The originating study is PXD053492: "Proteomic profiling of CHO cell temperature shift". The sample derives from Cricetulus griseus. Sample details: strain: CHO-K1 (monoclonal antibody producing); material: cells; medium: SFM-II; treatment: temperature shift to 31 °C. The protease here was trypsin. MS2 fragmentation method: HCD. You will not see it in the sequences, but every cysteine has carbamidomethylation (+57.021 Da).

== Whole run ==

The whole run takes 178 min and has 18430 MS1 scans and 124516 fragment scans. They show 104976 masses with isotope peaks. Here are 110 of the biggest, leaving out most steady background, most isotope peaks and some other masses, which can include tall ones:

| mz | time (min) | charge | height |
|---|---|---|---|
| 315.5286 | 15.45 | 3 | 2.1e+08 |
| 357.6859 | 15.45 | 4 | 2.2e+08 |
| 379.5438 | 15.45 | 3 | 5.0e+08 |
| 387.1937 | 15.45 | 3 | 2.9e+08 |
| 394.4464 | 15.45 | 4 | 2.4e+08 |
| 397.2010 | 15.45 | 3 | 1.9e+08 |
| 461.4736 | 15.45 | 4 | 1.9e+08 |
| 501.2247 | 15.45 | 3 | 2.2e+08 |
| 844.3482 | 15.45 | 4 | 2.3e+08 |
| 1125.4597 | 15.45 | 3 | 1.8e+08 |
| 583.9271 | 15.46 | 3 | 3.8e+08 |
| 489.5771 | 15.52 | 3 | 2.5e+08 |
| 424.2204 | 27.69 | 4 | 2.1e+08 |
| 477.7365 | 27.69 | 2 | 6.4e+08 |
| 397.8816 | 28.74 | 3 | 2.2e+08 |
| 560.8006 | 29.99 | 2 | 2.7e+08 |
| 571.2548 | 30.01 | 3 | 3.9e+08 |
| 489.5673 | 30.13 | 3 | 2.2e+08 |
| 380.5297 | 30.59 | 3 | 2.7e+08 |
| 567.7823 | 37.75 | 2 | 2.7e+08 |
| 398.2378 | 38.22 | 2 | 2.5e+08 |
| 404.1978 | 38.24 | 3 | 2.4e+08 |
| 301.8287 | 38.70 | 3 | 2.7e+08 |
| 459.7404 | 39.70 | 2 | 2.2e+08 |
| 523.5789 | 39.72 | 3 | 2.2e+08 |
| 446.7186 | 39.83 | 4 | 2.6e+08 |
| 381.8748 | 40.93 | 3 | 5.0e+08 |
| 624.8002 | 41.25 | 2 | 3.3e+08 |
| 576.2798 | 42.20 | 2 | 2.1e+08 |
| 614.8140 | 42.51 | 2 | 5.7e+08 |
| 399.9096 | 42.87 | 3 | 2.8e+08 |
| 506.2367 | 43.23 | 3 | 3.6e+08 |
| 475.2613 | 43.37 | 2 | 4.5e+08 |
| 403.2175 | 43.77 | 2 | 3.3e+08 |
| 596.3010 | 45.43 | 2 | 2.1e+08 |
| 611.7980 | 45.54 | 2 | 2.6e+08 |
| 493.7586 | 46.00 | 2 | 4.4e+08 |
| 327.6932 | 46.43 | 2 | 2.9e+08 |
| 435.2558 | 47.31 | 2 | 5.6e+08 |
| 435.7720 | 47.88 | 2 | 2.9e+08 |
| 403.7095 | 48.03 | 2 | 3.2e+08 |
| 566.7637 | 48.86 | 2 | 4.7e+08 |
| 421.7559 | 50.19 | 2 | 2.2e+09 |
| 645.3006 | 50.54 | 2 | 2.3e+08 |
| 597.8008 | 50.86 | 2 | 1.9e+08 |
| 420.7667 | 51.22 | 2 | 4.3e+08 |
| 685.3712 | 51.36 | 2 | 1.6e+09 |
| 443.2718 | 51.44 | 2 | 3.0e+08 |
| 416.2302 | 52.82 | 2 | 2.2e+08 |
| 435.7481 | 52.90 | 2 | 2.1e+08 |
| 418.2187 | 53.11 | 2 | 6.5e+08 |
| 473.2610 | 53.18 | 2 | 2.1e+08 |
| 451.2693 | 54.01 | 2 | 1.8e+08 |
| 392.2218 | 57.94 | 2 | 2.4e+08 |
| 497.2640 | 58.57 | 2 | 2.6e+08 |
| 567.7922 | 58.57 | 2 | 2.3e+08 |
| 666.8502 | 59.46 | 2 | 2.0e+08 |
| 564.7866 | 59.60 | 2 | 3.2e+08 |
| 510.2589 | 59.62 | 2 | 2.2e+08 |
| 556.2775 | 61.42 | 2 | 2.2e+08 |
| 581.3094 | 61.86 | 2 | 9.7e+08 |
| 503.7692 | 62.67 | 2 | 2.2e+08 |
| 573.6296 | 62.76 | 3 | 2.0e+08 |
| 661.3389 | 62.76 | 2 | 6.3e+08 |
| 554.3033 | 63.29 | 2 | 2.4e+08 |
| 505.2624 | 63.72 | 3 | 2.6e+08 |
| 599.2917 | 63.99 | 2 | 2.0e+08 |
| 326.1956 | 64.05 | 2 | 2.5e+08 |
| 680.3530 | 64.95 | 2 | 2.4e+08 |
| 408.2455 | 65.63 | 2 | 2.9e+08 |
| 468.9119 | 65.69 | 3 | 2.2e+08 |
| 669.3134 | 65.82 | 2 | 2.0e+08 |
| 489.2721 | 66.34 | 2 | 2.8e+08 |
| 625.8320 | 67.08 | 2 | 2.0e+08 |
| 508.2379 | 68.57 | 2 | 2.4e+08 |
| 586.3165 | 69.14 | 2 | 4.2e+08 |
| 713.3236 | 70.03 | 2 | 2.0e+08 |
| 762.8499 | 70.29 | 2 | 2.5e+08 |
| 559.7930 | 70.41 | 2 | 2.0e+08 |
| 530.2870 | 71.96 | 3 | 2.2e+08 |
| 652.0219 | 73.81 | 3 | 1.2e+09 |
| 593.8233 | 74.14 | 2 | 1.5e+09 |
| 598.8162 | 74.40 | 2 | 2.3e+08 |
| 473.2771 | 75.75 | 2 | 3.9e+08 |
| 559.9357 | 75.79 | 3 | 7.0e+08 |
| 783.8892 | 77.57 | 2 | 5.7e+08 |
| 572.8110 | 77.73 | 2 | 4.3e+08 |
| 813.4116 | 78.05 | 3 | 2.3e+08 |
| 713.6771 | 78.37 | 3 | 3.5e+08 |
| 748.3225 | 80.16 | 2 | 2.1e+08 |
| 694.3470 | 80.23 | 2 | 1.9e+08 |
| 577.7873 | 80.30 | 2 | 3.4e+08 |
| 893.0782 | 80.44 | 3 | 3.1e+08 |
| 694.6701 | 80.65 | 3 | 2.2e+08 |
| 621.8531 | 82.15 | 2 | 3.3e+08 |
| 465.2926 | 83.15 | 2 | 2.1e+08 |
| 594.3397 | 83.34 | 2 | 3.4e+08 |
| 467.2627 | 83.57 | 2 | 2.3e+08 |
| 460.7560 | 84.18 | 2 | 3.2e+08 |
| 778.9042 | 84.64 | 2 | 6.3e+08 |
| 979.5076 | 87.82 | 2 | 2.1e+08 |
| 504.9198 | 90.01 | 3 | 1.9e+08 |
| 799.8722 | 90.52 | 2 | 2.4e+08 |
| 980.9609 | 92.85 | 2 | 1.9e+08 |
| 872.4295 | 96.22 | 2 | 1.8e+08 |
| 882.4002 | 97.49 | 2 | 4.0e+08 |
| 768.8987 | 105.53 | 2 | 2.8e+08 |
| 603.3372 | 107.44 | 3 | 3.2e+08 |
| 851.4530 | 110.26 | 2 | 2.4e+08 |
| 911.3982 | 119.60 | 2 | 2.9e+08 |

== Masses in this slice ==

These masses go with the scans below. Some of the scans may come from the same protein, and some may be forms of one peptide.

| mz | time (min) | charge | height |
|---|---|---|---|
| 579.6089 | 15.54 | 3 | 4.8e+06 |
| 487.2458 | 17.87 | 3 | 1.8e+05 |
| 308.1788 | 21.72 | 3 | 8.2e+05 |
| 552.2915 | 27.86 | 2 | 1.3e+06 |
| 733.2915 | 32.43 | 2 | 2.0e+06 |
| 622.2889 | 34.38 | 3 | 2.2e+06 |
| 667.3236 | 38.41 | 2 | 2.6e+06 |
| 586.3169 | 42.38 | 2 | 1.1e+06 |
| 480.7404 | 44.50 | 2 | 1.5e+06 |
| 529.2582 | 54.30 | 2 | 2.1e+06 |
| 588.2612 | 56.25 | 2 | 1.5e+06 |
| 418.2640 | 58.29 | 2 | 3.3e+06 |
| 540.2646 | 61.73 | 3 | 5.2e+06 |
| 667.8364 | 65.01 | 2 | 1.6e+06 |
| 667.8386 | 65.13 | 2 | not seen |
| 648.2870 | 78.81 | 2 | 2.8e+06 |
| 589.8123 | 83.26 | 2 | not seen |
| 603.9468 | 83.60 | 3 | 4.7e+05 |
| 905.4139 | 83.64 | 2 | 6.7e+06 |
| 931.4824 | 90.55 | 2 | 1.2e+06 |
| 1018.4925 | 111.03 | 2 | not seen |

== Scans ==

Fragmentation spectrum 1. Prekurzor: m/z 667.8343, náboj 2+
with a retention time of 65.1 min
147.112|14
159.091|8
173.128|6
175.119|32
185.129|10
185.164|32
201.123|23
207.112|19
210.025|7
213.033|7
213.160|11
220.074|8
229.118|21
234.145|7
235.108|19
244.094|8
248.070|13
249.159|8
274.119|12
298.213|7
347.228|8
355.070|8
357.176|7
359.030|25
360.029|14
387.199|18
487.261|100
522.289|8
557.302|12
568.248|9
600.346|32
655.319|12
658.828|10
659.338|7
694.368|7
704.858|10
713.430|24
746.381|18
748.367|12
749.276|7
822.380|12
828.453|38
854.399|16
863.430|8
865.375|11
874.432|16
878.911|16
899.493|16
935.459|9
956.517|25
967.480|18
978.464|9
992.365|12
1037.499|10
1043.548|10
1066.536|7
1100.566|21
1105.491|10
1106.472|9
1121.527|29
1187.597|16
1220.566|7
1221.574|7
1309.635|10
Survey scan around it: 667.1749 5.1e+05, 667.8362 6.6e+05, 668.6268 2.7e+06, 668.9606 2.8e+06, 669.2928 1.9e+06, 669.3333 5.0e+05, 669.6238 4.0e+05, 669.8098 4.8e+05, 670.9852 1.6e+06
Proposed peptides:
- FSGSGADLLPSQR (firm)
Protein: BRISC complex subunit Abraxas 2 (Abraxas2, A0A9J7FTA0)
Matched peaks: 175.119 = y(1), 207.112 = a(2), 235.108 = b(2), 244.094 = internal-GAD, 274.119 = b(3)-H2O, 357.176 = internal-GADL, 487.261 = y(4), 600.346 = y(5), 658.828 = parent-H2O++, 713.430 = y(6), 828.453 = y(7), 899.493 = y(8), 956.517 = y(9), 1043.548 = y(10), 1100.566 = y(11), 1187.597 = y(12)
Probable co-eluting peptide: SCCTSVNEVICHGIPDR, charge 3, m/z 668.63; its peaks: 248.070 = b(2), 387.199 = y(3), 557.302 = y(5), 967.480 = y(8), 1309.635 = y(11)

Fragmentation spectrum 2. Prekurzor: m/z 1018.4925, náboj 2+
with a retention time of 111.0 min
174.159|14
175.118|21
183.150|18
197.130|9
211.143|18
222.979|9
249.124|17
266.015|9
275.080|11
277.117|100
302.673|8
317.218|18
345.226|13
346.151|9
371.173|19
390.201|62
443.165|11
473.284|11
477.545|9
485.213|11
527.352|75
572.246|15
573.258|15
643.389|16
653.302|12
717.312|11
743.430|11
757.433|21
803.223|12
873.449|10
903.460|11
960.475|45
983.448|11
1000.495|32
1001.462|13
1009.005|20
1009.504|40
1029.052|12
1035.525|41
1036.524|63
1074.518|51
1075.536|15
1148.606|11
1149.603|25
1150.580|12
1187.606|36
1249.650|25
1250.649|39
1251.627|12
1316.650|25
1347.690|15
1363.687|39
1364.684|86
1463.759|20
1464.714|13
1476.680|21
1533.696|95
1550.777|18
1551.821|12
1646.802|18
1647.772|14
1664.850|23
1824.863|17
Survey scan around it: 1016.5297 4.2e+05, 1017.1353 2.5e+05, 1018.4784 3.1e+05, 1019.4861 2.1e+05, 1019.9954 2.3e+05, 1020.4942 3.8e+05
Proposed peptides:
- FELLGCELNGCSEPLGLK (firm)
Protein: Lactadherin isoform X5 (Mfge8, A0A9J7JJT4)
Matched peaks: 183.150 = internal-PL-CO, 211.143 = internal-PL, 249.124 = a(2), 277.117 = b(2), 317.218 = y(3), 390.201 = b(3), 527.352 = y(5), 743.430 = y(7), 903.460 = y(8), 960.475 = y(9), 1074.518 = y(10), 1187.606 = y(11), 1316.650 = y(12), 1476.680 = y(13), 1533.696 = y(14), 1646.802 = y(15)

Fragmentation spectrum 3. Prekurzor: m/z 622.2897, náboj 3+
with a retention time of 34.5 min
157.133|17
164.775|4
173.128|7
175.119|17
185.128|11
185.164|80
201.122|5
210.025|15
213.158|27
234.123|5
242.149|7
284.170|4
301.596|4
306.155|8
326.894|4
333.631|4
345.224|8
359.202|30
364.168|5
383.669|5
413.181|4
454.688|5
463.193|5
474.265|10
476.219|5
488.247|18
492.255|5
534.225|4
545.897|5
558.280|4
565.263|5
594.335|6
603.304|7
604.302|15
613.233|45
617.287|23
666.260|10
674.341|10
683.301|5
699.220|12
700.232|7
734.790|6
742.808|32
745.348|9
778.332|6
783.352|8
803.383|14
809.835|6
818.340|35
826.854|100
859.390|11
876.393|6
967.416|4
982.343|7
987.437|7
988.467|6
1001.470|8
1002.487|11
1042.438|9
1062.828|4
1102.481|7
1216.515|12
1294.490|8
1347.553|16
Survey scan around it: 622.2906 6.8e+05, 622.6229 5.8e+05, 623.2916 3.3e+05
Proposed peptides:
- IVPAHMNDQNQEEPSR (firm)
Protein: Mannosyltransferase (Alg9, A0A8C2MBQ4)
Matched peaks: 175.119 = y(1), 185.164 = a(2), 213.158 = b(2), 306.155 = internal-PAH, 359.202 = y(3), 364.168 = y(6)-H2O++, 488.247 = y(4), 617.287 = y(5), 666.260 = internal-PAHMND, 742.808 = y(12)++, 745.348 = y(6), 778.332 = y(13)++, 818.340 = y(14)-NH3++, 826.854 = y(14)++, 859.390 = y(7), 876.393 = y(15)++, 987.437 = y(8), 988.467 = b(9)-H2O, 1102.481 = y(9), 1216.515 = y(10), 1347.553 = y(11)

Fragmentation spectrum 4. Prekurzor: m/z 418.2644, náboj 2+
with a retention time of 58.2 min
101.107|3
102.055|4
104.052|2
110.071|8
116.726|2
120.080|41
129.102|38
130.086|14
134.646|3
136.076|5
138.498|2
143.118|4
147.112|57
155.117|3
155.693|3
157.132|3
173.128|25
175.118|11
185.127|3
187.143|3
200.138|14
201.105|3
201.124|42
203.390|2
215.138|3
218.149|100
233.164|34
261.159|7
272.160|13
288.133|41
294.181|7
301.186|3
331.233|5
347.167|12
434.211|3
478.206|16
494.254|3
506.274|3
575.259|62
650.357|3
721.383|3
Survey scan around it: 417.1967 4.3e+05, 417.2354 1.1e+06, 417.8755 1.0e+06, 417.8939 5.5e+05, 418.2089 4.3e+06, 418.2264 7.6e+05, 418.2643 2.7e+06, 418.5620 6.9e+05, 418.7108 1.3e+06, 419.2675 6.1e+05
Proposed peptides: no confident match

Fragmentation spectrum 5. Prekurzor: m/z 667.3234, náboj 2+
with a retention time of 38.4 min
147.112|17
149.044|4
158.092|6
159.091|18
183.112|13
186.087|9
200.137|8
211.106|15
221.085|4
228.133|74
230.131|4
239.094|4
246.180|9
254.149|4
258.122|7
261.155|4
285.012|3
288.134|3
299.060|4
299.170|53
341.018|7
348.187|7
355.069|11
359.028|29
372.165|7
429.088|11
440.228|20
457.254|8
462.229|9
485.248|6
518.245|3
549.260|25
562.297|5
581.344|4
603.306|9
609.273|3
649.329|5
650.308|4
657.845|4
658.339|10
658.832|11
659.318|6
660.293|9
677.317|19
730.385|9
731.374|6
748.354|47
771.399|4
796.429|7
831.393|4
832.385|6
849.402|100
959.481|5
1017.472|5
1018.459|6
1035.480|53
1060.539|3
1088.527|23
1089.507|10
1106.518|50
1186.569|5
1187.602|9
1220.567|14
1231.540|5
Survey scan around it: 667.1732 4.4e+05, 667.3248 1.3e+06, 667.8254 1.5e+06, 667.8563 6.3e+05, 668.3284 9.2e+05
Proposed peptides:
- INAWTAQSNSNK (firm)
Protein: Lactadherin isoform X5 (Mfge8, A0A9J7JJT4)
Matched peaks: 147.112 = y(1), 158.092 = internal-NA-CO, 159.091 = imm. W, 186.087 = internal-NA, 200.137 = a(2), 211.106 = b(2)-NH3, 228.133 = b(2), 258.122 = internal-AW, 261.155 = y(2), 288.134 = internal-WT, 299.170 = b(3), 348.187 = y(3), 372.165 = internal-NAW, 457.254 = a(4), 462.229 = y(4), 485.248 = b(4), 518.245 = y(9)++, 549.260 = y(5), 660.293 = y(6)-NH3, 677.317 = y(6), 748.354 = y(7), 831.393 = y(8)-H2O, 849.402 = y(8), 1017.472 = y(9)-H2O, 1018.459 = y(9)-NH3, 1035.480 = y(9), 1106.518 = y(10), 1220.567 = y(11)

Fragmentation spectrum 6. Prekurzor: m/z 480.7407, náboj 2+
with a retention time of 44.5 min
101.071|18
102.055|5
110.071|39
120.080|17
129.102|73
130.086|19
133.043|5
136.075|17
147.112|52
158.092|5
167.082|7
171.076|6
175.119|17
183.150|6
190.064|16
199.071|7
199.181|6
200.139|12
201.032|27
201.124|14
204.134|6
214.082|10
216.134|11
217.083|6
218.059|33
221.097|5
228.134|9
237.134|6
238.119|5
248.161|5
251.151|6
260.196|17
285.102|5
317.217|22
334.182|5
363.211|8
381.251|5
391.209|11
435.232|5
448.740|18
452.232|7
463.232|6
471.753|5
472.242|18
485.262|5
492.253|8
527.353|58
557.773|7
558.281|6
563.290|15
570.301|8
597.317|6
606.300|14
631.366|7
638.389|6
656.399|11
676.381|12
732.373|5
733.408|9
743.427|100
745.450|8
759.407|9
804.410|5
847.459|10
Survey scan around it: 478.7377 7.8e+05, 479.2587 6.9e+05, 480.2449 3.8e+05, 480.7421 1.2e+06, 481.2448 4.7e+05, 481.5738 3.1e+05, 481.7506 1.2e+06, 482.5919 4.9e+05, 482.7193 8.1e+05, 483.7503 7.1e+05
Relative to scan 2, the neutral mass is about 1075.50 Da lighter. Shared peaks include scan 2's y(3), y(5) and y(7).
Proposed peptides:
- GCSEPLGLK (firm)
Protein: Lactadherin isoform X5 (Mfge8, A0A9J7JJT4)
Matched peaks: 102.055 = imm. E, 129.102 = y(1)-H2O, 130.086 = y(1)-NH3, 133.043 = imm. C(cam), 147.112 = y(1), 190.064 = a(2), 218.059 = b(2), 260.196 = y(2), 317.217 = y(3), 363.211 = y(7)-H2O++, 381.251 = internal-PLGL, 452.232 = y(8)++, 527.353 = y(5), 638.389 = y(6)-H2O, 656.399 = y(6), 743.427 = y(7)

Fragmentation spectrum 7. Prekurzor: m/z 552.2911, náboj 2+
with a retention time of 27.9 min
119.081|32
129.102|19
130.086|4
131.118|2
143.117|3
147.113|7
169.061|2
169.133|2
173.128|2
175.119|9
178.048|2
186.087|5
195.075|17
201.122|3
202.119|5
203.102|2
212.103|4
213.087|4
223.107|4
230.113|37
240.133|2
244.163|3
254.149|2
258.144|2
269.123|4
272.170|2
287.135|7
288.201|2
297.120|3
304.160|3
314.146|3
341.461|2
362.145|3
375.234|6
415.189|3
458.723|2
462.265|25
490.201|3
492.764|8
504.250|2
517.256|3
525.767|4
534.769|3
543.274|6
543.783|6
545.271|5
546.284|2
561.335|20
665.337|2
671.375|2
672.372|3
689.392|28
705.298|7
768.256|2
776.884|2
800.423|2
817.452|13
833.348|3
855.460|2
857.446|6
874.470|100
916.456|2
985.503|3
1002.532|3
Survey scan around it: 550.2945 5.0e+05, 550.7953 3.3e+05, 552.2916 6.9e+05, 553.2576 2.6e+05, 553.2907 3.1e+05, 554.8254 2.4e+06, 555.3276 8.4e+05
Proposed peptides:
- TQGQQVSSLR (firm)
Protein: Enhancer of mRNA-decapping protein 3 (Edc3, G3HEH3)
Matched peaks: 173.128 = internal-SL-CO, 175.119 = y(1), 186.087 = internal-QG, 201.122 = internal-SL, 202.119 = a(2), 212.103 = b(2)-H2O, 213.087 = b(2)-NH3, 230.113 = b(2), 269.123 = b(3)-H2O, 287.135 = b(3), 288.201 = y(2), 314.146 = internal-QGQ, 375.234 = y(3), 415.189 = b(4), 462.265 = y(4), 492.764 = y(9)-H2O++, 543.783 = parent-NH3++, 561.335 = y(5), 672.372 = y(6)-NH3, 689.392 = y(6), 800.423 = y(7)-NH3, 817.452 = y(7), 857.446 = y(8)-NH3, 874.470 = y(8), 985.503 = y(9)-NH3, 1002.532 = y(9)

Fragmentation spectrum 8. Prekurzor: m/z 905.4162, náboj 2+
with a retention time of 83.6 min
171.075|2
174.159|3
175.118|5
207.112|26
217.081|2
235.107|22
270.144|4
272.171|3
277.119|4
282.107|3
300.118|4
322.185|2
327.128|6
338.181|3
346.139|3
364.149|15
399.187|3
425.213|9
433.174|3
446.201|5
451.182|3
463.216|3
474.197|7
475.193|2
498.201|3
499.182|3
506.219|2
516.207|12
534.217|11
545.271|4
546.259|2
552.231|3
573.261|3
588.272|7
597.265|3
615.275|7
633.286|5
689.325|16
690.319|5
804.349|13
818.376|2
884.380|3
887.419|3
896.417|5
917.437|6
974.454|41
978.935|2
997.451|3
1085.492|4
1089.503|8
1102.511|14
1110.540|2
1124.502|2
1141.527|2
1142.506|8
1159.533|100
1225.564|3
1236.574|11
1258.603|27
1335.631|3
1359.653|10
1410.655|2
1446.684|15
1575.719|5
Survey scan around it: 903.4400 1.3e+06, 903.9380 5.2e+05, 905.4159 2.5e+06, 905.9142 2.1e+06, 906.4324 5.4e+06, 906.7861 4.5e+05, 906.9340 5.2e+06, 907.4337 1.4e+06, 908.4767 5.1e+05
Proposed peptides:
- SFESTVGQGLDTYSYR (firm)
Protein: Cation-dependent mannose-6-phosphate receptor (M6pr, A0A8C2MCD2)
Matched peaks: 175.118 = y(1), 207.112 = a(2), 217.081 = internal-ES, 235.107 = b(2), 277.119 = internal-FE, 338.181 = y(2), 346.139 = b(3)-H2O, 364.149 = b(3), 425.213 = y(3), 433.174 = b(4)-H2O, 451.182 = b(4), 534.217 = b(5)-H2O, 552.231 = b(5), 588.272 = y(4), 633.286 = b(6)-H2O, 689.325 = y(5), 804.349 = y(6), 896.417 = parent-H2O++, 917.437 = y(7), 974.454 = y(8), 1085.492 = y(9)-NH3, 1102.511 = y(9), 1141.527 = y(10)-H2O, 1142.506 = y(10)-NH3, 1159.533 = y(10), 1258.603 = y(11), 1359.653 = y(12), 1446.684 = y(13), 1575.719 = y(14)

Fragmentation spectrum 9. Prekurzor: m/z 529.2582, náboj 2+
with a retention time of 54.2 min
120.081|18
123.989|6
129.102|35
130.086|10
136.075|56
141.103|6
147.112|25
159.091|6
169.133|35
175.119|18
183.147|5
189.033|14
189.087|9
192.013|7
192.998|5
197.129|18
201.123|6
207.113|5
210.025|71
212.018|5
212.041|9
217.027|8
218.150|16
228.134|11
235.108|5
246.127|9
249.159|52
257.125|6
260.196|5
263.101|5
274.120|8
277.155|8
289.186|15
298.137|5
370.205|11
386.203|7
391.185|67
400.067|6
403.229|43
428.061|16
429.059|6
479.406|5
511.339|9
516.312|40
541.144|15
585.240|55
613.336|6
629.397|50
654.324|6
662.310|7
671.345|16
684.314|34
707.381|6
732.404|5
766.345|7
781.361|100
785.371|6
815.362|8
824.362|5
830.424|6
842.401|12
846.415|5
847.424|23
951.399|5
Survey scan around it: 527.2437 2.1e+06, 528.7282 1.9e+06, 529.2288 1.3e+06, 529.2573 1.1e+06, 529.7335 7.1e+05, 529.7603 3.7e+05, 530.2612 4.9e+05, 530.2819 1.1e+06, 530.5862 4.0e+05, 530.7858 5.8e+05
Proposed peptides:
- LYPVSCYR (good)
Protein: Lactadherin isoform X5 (Mfge8, A0A9J7JJT4)
Matched peaks: 136.075 = imm. Y, 175.119 = y(1), 249.159 = a(2), 277.155 = b(2), 391.185 = y(6)++, 585.240 = y(4), 684.314 = y(5), 781.361 = y(6)

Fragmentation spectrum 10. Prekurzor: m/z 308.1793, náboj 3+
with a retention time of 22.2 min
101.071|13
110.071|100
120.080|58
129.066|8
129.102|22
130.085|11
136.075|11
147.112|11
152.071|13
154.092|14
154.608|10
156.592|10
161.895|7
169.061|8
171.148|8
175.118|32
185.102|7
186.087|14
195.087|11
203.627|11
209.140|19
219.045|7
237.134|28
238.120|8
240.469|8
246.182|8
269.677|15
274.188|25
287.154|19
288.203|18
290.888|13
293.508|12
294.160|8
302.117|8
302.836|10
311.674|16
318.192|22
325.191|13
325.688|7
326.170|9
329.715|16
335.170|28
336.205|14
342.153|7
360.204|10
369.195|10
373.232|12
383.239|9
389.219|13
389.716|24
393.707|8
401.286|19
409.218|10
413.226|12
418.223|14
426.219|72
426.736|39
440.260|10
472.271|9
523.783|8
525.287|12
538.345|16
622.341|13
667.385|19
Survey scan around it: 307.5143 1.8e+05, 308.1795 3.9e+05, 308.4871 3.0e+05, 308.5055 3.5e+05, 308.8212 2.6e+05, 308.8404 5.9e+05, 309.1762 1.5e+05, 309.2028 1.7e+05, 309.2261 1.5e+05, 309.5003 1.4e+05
Proposed peptides:
- HVVFGHVK (good)
- QGAQHLLR (speculative)
Protein: Peptidyl-prolyl cis-trans isomerase (Ppif, G3HHA7)
Matched peaks under the best match: 110.071 = imm. H, 120.080 = imm. F, 129.102 = y(1)-H2O, 130.085 = y(1)-NH3, 147.112 = y(1), 209.140 = a(2), 237.134 = b(2), 246.182 = y(2), 318.192 = b(3)-H2O, 336.205 = b(3), 342.153 = internal-FGH, 383.239 = y(3), 440.260 = y(4)
Probable co-eluting peptide: M(ox)GPPVGGHR, charge 3, m/z 308.49; its peaks: 175.118 = y(1), 302.117 = b(3), 426.219 = y(4), 525.287 = y(5), 622.341 = y(6)

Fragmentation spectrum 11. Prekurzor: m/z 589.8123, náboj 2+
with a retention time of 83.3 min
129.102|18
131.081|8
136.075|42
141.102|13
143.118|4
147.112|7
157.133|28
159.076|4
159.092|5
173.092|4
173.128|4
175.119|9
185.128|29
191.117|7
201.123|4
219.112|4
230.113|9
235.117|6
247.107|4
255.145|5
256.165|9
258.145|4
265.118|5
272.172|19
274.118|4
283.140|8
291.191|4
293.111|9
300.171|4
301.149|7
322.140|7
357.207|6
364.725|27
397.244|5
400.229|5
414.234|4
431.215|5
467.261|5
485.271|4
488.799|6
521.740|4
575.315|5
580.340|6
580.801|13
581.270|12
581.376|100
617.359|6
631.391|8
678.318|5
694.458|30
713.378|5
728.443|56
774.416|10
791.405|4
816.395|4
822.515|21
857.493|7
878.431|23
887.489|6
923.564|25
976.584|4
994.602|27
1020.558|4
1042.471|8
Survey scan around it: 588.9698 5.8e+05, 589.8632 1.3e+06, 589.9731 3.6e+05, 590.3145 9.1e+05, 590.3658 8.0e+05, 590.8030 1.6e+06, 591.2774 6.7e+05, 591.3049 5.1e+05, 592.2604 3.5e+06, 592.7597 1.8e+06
Proposed peptides:
- SAYEPPVLFR (firm)
Protein: Protein cappuccino (I79_002051, G3GWD0)
Matched peaks: 131.081 = a(2), 136.075 = imm. Y, 159.076 = b(2), 175.119 = y(1), 322.140 = b(3), 364.725 = y(6)++, 631.391 = y(5), 728.443 = y(6), 857.493 = y(7), 1020.558 = y(8)
Probable co-eluting peptide: ALATQLPVLPR, charge 2, m/z 589.86; its peaks: 185.128 = b(2), 256.165 = b(3), 272.172 = y(2), 485.271 = b(5), 581.376 = y(5), 694.458 = y(6), 822.515 = y(7), 923.564 = y(8), 994.602 = y(9)

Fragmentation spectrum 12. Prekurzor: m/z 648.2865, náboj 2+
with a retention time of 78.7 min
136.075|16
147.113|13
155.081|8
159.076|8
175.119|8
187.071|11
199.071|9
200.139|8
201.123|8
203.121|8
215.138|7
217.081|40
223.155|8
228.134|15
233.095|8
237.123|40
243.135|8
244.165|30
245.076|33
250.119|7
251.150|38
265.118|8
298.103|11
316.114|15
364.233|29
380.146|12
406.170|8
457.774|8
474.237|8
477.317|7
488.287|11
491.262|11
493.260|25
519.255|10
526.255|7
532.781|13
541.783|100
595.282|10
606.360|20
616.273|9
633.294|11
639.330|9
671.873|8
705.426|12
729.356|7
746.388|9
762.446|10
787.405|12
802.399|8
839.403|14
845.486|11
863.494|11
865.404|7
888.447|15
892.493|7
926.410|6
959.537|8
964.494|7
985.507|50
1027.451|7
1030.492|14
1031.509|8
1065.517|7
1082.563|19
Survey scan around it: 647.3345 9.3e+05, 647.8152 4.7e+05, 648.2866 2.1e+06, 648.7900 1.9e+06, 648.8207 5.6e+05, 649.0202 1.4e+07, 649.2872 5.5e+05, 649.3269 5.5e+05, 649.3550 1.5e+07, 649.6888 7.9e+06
Proposed peptides:
- FGSNINLEADES (good)
Protein: Prefoldin subunit 4 (Pfdn4, A0A8C2LU07)
Matched peaks: 217.081 = y(2)-H2O, 406.170 = b(4), 491.262 = a(5), 519.255 = b(5), 616.273 = b(6)-NH3, 633.294 = b(6), 729.356 = b(7)-NH3, 746.388 = b(7)
Probable co-eluting peptide: LHIIEVGTPPTGNQPFPK, charge 3, m/z 649.02; its peaks: 147.113 = y(1), 244.165 = y(2), 251.150 = b(2), 364.233 = b(3), 477.317 = b(4), 488.287 = y(4), 606.360 = b(5), 705.426 = b(6), 762.446 = b(7), 787.405 = y(7), 863.494 = b(8), 985.507 = y(9), 1082.563 = y(10)

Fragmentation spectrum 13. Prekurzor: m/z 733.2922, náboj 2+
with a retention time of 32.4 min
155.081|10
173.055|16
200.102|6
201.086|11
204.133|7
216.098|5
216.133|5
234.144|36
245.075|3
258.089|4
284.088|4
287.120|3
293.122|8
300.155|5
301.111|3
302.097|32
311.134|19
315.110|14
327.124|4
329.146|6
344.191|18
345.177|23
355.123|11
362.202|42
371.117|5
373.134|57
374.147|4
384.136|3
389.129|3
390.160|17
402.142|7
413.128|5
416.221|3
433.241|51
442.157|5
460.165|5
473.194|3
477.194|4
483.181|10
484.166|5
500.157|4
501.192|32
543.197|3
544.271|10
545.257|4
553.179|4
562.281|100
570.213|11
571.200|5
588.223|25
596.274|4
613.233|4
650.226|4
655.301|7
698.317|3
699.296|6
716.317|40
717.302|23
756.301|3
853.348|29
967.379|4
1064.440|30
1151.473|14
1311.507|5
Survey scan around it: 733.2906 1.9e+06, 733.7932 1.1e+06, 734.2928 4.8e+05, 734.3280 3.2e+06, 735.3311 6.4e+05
Proposed peptides:
- GPCSPNPCYNDGK (firm)
Protein: Lactadherin isoform X5 (Mfge8, A0A9J7JJT4)
Matched peaks: 155.081 = b(2), 204.133 = y(2), 287.120 = a(3), 315.110 = b(3), 374.147 = a(4), 384.136 = b(4)-H2O, 402.142 = b(4), 613.233 = b(6), 756.301 = y(6), 853.348 = y(7), 967.379 = y(8), 1064.440 = y(9), 1151.473 = y(10), 1311.507 = y(11)

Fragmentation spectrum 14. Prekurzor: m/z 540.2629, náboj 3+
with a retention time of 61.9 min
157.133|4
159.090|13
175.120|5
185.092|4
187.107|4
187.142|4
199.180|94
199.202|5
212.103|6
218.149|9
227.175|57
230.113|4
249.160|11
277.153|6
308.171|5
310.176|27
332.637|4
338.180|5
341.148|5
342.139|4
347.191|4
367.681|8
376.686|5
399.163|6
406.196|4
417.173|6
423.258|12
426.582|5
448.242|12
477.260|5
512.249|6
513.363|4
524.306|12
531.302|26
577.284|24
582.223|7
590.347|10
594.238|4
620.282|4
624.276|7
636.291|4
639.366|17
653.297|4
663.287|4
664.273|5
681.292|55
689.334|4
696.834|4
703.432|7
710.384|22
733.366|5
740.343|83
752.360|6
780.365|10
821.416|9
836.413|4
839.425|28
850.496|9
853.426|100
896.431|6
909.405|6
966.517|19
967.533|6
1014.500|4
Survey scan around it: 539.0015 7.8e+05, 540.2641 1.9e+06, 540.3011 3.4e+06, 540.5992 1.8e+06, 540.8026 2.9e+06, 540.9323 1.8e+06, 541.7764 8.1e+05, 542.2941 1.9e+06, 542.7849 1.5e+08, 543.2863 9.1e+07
Proposed peptides:
- VAHSNDGVEWTIYK (firm)
Protein: Lactadherin isoform X5 (Mfge8, A0A9J7JJT4)
Matched peaks: 159.090 = imm. W, 308.171 = b(3), 310.176 = y(2), 332.637 = b(7)-NH3++, 341.148 = b(7)++, 399.163 = internal-EWT-H2O, 417.173 = internal-EWT, 423.258 = y(3), 524.306 = y(4), 624.276 = b(6), 653.297 = a(7), 663.287 = b(7)-H2O, 664.273 = b(7)-NH3, 681.292 = b(7), 710.384 = y(5), 752.360 = a(8), 780.365 = b(8), 821.416 = y(6)-H2O, 839.425 = y(6), 909.405 = b(9)
Probable co-eluting peptide: LLIYETEAK, charge 2, m/z 540.30; its peaks: 218.149 = y(2), 227.175 = b(2), 347.191 = y(3), 448.242 = y(4), 577.284 = y(5), 740.343 = y(6), 853.426 = y(7), 966.517 = y(8)

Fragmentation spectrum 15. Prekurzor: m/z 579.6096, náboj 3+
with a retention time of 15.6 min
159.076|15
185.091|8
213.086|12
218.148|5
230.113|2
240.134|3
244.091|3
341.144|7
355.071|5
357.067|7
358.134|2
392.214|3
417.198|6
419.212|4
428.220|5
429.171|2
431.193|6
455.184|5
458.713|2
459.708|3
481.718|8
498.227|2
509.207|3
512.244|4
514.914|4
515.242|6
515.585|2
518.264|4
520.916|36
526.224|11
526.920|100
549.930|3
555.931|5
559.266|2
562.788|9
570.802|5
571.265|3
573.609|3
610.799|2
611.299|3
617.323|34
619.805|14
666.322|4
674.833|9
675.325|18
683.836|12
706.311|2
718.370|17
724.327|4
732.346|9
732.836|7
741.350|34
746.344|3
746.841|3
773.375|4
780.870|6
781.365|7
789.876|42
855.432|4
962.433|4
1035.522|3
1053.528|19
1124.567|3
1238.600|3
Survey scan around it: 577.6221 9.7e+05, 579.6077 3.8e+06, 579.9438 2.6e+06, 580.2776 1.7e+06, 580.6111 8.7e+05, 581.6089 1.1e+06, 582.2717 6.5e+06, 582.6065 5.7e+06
Proposed peptides:
- ASPDQNAPTHTPQSSAK (firm)
Protein: Clathrin interactor 1 isoform X4 (Clint1, A0A9J7JW55)
Matched peaks: 159.076 = b(2), 185.091 = internal-SP, 213.086 = internal-PD, 218.148 = y(2), 244.091 = internal-DQ, 341.144 = internal-PDQ, 358.134 = internal-DQN, 392.214 = y(4), 419.212 = y(8)-H2O++, 428.220 = y(8)++, 429.171 = internal-DQNA, 455.184 = internal-PDQN, 518.264 = y(10)-H2O++, 526.224 = internal-PDQNA, 526.920 = y(15)+++, 555.931 = y(16)+++, 562.788 = y(11)++, 573.609 = parent-H2O+++, 610.799 = y(12)-H2O++, 611.299 = y(12)-NH3++, 617.323 = y(6), 619.805 = y(12)++, 674.833 = y(13)-H2O++, 675.325 = y(13)-NH3++, 683.836 = y(13)++, 718.370 = y(7), 732.346 = y(14)-H2O++, 732.836 = y(14)-NH3++, 741.350 = y(14)++, 780.870 = y(15)-H2O++, 781.365 = y(15)-NH3++, 789.876 = y(15)++, 855.432 = y(8), 1035.522 = y(10)-H2O, 1053.528 = y(10), 1124.567 = y(11), 1238.600 = y(12)

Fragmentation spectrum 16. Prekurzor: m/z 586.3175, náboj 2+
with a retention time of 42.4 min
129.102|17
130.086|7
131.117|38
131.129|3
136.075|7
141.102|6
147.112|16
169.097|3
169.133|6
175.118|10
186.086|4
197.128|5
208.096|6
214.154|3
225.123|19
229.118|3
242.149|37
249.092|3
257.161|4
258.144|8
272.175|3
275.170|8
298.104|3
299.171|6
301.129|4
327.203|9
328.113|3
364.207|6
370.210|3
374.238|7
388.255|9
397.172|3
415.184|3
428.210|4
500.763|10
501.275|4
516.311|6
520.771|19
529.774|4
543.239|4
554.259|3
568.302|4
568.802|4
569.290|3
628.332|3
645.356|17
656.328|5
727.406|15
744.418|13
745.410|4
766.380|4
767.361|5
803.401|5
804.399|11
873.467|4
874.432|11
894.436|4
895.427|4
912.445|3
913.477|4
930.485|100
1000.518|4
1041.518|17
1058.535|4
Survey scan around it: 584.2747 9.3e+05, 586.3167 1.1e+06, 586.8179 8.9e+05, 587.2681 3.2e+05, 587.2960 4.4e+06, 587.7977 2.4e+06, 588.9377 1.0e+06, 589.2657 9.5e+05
Proposed peptides:
- LQGEVEQLQK (firm)
Protein: Golgin subfamily A member 2 isoform X2 (Golga2, A0A9J7G9E8)
Matched peaks: 129.102 = y(1)-H2O, 130.086 = y(1)-NH3, 147.112 = y(1), 186.086 = internal-QG, 214.154 = a(2), 225.123 = b(2)-NH3, 229.118 = internal-EV, 242.149 = b(2), 257.161 = y(2)-H2O, 258.144 = y(2)-NH3, 275.170 = y(2), 299.171 = b(3), 364.207 = y(6)-NH3++, 370.210 = internal-QLQ, 388.255 = y(3), 415.184 = internal-GEVE, 428.210 = b(4), 516.311 = y(4), 520.771 = y(9)-H2O++, 529.774 = y(9)++, 628.332 = y(5)-NH3, 645.356 = y(5), 656.328 = b(6), 727.406 = y(6)-NH3, 744.418 = y(6), 766.380 = b(7)-H2O, 767.361 = b(7)-NH3, 873.467 = y(7), 930.485 = y(8), 1041.518 = y(9)-NH3, 1058.535 = y(9)

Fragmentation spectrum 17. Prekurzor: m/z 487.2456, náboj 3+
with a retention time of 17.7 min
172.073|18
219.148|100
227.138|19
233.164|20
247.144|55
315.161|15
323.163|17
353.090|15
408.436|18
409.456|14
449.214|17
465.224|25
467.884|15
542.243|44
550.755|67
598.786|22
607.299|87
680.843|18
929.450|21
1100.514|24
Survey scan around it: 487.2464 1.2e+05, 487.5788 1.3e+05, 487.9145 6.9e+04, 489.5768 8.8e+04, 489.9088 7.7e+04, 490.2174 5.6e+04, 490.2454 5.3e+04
Proposed peptides:
- VFLGNSDNNSHKK (good)
Protein: Lactadherin isoform X5 (Mfge8, A0A9J7JJT4)
Matched peaks: 172.073 = internal-GN, 219.148 = a(2), 247.144 = b(2), 465.224 = y(8)++, 542.243 = y(10)-NH3++, 550.755 = y(10)++, 598.786 = y(11)-NH3++, 607.299 = y(11)++, 680.843 = y(12)++, 929.450 = y(8), 1100.514 = y(10)

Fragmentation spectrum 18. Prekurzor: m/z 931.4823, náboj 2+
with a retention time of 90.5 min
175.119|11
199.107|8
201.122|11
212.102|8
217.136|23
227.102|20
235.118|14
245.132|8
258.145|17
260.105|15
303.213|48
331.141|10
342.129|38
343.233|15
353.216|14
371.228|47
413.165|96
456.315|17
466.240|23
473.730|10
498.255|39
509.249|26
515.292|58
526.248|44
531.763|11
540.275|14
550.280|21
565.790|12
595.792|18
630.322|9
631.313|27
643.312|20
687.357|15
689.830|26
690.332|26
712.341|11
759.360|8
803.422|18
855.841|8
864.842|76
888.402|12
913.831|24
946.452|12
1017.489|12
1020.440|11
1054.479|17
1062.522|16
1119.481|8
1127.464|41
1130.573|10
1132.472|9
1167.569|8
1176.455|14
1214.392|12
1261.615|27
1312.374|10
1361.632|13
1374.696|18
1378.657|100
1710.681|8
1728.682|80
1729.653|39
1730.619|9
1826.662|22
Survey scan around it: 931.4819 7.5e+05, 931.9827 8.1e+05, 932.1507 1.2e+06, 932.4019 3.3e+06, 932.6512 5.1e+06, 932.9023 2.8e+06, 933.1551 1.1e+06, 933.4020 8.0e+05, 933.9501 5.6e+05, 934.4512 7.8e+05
Proposed peptides:
- ISLGIPNLGNTSQQEYK (good)
Protein: BRISC complex subunit Abraxas 2 (Abraxas2, A0A9J7FTA0)
Matched peaks: 201.122 = b(2), 343.233 = a(4), 353.216 = b(4)-H2O, 371.228 = b(4), 689.830 = y(12)++, 690.332 = y(12)++ iso1, 1054.479 = y(9), 1167.569 = y(10), 1361.632 = y(12)-NH3, 1378.657 = y(12)

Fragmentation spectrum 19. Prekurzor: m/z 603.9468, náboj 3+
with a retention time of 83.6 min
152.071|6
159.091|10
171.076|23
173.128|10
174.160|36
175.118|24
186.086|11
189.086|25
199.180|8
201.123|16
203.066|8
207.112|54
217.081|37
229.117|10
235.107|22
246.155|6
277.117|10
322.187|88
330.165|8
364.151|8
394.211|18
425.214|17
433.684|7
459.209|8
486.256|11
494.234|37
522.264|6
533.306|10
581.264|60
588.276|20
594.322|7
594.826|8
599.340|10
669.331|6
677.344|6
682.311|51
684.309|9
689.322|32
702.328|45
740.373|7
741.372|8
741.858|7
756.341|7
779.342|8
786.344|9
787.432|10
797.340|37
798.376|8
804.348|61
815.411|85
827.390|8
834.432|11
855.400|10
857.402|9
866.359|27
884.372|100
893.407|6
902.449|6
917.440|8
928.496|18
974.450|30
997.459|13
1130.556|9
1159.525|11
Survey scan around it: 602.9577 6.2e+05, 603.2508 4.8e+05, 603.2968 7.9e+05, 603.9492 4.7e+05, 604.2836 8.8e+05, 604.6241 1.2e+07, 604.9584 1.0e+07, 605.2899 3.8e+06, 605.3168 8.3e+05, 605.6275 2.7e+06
Same neutral mass as scan 8, at another charge and at about the same time. The peaks in common include scan 8's y(1), y(3), y(4), y(5), y(6), y(7), y(8) and y(10).
Proposed peptides:
- SFESTVGQGLDTYSYR (firm)
Protein: Cation-dependent mannose-6-phosphate receptor (M6pr, A0A8C2MCD2)
Matched peaks: 175.118 = y(1), 207.112 = a(2), 235.107 = b(2), 364.151 = b(3), 425.214 = y(3), 588.276 = y(4), 689.322 = y(5), 786.344 = y(6)-H2O, 804.348 = y(6), 893.407 = b(9), 917.440 = y(7), 974.450 = y(8), 1159.525 = y(10)
Probable co-eluting peptide: TDLEKDIISDTSGDFR, charge 3, m/z 604.62; its peaks: 217.081 = b(2), 322.187 = y(2), 330.165 = b(3), 459.209 = b(4), 494.234 = y(4), 581.264 = y(5), 682.311 = y(6), 702.328 = b(6), 797.340 = y(7), 815.411 = b(7), 884.372 = y(8), 928.496 = b(8), 997.459 = y(9), 1130.556 = b(10)

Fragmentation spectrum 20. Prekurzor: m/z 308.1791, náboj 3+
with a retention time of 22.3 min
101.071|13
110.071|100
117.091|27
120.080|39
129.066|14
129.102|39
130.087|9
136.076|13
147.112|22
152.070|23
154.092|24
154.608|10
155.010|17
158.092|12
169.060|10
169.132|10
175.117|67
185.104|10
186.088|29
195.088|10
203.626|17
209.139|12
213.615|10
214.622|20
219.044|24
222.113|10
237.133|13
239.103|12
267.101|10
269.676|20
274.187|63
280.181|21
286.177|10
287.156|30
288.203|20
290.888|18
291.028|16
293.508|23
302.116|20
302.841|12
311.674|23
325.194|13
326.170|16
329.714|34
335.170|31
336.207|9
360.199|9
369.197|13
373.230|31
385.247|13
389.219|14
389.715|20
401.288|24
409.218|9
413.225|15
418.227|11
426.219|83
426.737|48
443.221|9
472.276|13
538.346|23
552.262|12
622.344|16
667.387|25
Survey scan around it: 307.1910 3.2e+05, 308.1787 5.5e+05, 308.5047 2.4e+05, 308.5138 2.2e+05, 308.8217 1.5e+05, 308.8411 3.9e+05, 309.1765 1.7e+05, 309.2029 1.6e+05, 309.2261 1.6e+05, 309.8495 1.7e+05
Proposed peptides:
- QGAQHLLR (firm)
Protein: Solute carrier family 12 member 9 (Slc12a9, A0A8C2QDJ9)
Matched peaks: 101.071 = a(1), 110.071 = imm. H, 158.092 = a(2), 169.060 = b(2)-NH3, 175.117 = y(1), 186.088 = b(2), 269.676 = y(4)++, 288.203 = y(2), 325.194 = y(5)-NH3++, 389.219 = y(7)-NH3++, 401.288 = y(3), 538.346 = y(4)
Probable co-eluting peptide: M(ox)GPPVGGHR, charge 3, m/z 308.49; its peaks: 302.116 = b(3), 369.197 = y(3), 426.219 = y(4), 622.344 = y(6)

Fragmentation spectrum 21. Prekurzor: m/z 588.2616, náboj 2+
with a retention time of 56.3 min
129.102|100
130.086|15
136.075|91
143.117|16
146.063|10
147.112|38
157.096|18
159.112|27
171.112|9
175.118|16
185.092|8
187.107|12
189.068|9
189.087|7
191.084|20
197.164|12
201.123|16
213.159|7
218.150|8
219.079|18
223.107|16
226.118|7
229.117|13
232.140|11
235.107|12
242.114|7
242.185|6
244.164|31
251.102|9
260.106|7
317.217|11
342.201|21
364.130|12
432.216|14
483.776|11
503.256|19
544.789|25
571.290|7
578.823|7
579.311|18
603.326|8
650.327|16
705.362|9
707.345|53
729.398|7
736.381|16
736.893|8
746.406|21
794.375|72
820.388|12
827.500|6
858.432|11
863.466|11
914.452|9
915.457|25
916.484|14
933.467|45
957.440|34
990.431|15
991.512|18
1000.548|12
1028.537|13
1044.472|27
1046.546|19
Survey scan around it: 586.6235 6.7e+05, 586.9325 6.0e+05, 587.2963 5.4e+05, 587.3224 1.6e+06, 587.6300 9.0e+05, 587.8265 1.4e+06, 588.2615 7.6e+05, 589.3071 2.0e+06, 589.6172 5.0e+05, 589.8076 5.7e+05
Proposed peptides:
- MSYSGFAAEGR (firm)
Protein: BRISC complex subunit Abraxas 2 (Abraxas2, A0A9J7FTA0)
Matched peaks: 136.075 = imm. Y, 175.118 = y(1), 191.084 = a(2), 219.079 = b(2), 232.140 = y(2), 364.130 = b(3)-H2O, 432.216 = y(4), 503.256 = y(5), 650.327 = y(6), 707.345 = y(7), 794.375 = y(8), 957.440 = y(9), 1044.472 = y(10)

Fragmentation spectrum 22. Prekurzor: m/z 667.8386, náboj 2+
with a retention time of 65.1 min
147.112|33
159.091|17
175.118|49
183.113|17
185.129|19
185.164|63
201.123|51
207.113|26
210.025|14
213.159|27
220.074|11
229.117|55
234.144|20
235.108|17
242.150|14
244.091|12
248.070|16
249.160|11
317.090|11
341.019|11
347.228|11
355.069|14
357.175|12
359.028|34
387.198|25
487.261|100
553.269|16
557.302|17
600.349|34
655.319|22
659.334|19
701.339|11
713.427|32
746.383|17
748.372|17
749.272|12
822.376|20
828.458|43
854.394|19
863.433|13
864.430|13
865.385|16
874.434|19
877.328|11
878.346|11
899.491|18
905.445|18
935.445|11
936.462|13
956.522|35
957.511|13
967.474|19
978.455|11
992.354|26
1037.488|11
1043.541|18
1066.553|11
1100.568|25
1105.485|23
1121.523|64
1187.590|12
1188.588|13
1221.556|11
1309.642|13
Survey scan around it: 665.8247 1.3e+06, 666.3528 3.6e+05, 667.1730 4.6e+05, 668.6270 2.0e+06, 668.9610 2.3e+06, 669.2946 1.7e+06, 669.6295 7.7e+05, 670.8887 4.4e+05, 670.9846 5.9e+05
Same precursor as scan 1 and at about the same time. Recurring here: that scan's y(5), y(6), y(7), y(8), y(9), y(10), y(11) and y(12).
Proposed peptides:
- FSGSGADLLPSQR (firm)
Protein: BRISC complex subunit Abraxas 2 (Abraxas2, A0A9J7FTA0)
Matched peaks: 175.118 = y(1), 207.113 = a(2), 235.108 = b(2), 244.091 = internal-GAD, 357.175 = internal-GADL, 487.261 = y(4), 600.349 = y(5), 659.334 = parent-NH3++, 713.427 = y(6), 828.458 = y(7), 899.491 = y(8), 956.522 = y(9), 1043.541 = y(10), 1100.568 = y(11), 1187.590 = y(12), 1188.588 = y(12) iso1
Probable co-eluting peptide: SCCTSVNEVICHGIPDR, charge 3, m/z 668.63; its peaks: 248.070 = b(2), 387.198 = y(3), 557.302 = y(5), 854.394 = y(7), 967.474 = y(8)

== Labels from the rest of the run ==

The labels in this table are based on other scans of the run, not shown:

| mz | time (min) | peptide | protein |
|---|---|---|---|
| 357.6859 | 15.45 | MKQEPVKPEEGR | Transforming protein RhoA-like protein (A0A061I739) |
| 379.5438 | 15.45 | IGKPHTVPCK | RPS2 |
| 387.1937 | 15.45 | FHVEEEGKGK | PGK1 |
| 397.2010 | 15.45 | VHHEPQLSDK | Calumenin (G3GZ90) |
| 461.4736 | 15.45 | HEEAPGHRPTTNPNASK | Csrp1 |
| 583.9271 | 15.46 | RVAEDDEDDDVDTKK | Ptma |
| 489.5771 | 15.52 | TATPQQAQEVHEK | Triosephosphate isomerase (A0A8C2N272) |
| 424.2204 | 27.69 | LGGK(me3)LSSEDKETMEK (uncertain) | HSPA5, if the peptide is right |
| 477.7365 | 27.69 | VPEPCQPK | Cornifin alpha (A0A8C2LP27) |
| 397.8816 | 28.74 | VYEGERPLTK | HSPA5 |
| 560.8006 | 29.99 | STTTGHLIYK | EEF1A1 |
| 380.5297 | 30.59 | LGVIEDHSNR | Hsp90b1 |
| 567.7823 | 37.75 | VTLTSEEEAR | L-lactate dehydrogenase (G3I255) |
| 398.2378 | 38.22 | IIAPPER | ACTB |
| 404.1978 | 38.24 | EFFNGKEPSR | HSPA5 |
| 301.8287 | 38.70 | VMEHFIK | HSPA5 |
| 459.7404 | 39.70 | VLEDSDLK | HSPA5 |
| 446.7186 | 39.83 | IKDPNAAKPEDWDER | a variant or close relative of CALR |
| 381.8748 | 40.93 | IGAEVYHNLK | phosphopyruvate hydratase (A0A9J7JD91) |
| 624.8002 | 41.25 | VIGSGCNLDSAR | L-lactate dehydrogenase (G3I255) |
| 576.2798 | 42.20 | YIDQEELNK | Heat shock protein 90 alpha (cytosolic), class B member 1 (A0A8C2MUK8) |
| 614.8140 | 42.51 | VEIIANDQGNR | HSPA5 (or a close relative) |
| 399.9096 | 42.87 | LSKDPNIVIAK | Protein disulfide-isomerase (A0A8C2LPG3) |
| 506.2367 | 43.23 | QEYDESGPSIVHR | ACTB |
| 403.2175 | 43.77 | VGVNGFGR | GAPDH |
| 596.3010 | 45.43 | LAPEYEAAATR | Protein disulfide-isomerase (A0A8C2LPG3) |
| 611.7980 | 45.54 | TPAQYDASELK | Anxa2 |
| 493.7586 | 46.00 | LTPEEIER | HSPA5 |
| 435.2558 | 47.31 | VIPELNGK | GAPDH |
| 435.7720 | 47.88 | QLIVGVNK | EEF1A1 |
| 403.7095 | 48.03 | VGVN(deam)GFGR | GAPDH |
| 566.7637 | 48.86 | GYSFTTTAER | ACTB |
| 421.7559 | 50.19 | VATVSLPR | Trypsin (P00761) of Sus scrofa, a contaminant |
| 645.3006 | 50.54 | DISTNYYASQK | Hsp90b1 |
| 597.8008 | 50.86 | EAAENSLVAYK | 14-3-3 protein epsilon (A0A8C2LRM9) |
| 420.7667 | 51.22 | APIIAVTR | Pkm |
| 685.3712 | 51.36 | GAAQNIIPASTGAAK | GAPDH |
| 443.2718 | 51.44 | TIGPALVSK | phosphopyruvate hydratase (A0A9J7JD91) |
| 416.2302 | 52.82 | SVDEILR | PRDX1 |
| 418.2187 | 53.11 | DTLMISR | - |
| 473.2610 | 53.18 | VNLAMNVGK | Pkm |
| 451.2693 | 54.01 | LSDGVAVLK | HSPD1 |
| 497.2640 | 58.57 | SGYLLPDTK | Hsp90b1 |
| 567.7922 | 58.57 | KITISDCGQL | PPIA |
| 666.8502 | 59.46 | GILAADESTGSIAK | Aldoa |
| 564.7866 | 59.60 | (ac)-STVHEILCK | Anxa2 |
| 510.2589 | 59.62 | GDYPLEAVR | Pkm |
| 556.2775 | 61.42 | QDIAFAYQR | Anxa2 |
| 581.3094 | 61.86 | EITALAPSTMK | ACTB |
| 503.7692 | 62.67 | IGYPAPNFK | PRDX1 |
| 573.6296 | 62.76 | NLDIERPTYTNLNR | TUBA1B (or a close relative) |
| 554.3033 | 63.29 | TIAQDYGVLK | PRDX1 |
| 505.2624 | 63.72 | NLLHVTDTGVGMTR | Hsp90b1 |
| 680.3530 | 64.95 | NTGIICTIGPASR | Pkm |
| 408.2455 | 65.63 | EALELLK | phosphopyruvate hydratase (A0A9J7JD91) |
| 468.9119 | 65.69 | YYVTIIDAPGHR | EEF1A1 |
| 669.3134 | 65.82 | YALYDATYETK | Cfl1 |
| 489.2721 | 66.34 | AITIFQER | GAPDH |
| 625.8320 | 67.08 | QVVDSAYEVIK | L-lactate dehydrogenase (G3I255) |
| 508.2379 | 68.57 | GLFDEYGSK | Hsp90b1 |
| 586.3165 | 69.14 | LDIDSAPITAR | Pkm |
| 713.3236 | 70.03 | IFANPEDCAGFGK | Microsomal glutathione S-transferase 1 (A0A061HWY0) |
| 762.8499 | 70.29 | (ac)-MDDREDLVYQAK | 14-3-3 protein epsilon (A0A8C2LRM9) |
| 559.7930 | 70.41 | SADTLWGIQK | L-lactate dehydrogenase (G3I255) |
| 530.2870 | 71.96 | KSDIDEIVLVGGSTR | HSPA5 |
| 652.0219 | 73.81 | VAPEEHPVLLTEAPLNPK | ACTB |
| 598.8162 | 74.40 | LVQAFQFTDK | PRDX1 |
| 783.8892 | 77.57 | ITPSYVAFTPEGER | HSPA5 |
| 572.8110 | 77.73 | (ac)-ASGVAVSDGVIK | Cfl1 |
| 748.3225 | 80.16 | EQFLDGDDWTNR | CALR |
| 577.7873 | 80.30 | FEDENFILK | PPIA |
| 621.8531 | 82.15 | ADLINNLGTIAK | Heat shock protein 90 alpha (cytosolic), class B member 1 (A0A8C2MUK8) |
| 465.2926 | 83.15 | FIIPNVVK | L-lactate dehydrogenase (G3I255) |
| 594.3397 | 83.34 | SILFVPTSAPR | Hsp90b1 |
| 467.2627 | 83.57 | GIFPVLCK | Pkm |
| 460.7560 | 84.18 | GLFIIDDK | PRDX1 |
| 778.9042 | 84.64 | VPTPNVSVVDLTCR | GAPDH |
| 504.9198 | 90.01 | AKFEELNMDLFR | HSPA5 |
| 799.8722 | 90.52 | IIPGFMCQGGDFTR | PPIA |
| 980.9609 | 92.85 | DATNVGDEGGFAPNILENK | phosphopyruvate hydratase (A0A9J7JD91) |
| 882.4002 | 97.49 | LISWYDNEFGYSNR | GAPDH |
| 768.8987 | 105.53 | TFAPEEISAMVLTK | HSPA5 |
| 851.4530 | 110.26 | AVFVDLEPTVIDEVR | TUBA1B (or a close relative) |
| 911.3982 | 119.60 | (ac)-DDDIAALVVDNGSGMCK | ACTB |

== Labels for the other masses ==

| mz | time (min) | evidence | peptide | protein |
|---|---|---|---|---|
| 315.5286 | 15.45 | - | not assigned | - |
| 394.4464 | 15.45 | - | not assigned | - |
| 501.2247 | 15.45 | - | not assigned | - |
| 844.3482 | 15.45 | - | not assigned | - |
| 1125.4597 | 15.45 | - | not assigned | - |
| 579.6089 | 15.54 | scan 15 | ASPDQNAPTHTPQSSAK | Clint1 |
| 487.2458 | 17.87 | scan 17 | VFLGNSDNNSHKK | Mfge8 |
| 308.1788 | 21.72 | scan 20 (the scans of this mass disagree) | QGAQHLLR | Slc12a9 |
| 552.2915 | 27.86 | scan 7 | TQGQQVSSLR | Edc3 |
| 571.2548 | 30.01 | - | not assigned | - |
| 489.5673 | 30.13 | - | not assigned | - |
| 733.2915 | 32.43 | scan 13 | GPCSPNPCYNDGK | Mfge8 |
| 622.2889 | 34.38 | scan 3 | IVPAHMNDQNQEEPSR | Alg9 |
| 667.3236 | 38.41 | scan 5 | INAWTAQSNSNK | Mfge8 |
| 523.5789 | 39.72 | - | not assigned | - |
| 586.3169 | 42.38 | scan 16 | LQGEVEQLQK | Golga2 |
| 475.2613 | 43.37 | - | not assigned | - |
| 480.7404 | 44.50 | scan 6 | GCSEPLGLK | Mfge8 |
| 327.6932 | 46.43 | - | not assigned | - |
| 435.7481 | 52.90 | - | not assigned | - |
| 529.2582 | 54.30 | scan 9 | LYPVSCYR | Mfge8 |
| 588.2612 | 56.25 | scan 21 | MSYSGFAAEGR | Abraxas2 |
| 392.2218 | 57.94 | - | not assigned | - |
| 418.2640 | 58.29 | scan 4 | not assigned | - |
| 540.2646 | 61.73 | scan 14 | VAHSNDGVEWTIYK | Mfge8 |
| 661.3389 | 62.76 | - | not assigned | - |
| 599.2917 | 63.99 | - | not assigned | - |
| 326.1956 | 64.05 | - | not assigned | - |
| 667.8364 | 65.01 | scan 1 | FSGSGADLLPSQR | Abraxas2 |
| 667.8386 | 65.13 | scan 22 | FSGSGADLLPSQR | Abraxas2 |
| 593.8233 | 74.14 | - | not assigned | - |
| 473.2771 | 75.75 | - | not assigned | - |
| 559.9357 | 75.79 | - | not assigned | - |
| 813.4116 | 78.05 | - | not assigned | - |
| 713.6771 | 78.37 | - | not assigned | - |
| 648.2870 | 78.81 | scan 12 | FGSNINLEADES | Pfdn4 |
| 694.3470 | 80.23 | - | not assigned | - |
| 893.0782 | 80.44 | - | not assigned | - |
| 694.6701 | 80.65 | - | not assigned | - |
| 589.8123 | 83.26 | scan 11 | SAYEPPVLFR | Protein cappuccino (G3GWD0) |
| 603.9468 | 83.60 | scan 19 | SFESTVGQGLDTYSYR | M6pr |
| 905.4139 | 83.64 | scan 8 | SFESTVGQGLDTYSYR | M6pr |
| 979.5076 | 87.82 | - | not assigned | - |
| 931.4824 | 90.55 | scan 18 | ISLGIPNLGNTSQQEYK | Abraxas2 |
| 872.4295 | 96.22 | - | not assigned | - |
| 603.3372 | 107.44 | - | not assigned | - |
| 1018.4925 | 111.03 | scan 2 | FELLGCELNGCSEPLGLK | Mfge8 |

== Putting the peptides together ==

- Scans 1, 18, 21 and 22: 3 peptides of BRISC complex subunit Abraxas 2 (Abraxas2, A0A9J7FTA0). These scans cover residues 167-183, 292-302 and 360-372 of its 424 residues.
- Scans 2, 5, 6, 9, 13, 14 and 17: 7 peptides of Lactadherin isoform X5 (Mfge8, A0A9J7JJT4). These scans cover residues 66-78, 312-319, 325-342, 380-391, 426-439 and 446-458 of its 490 residues.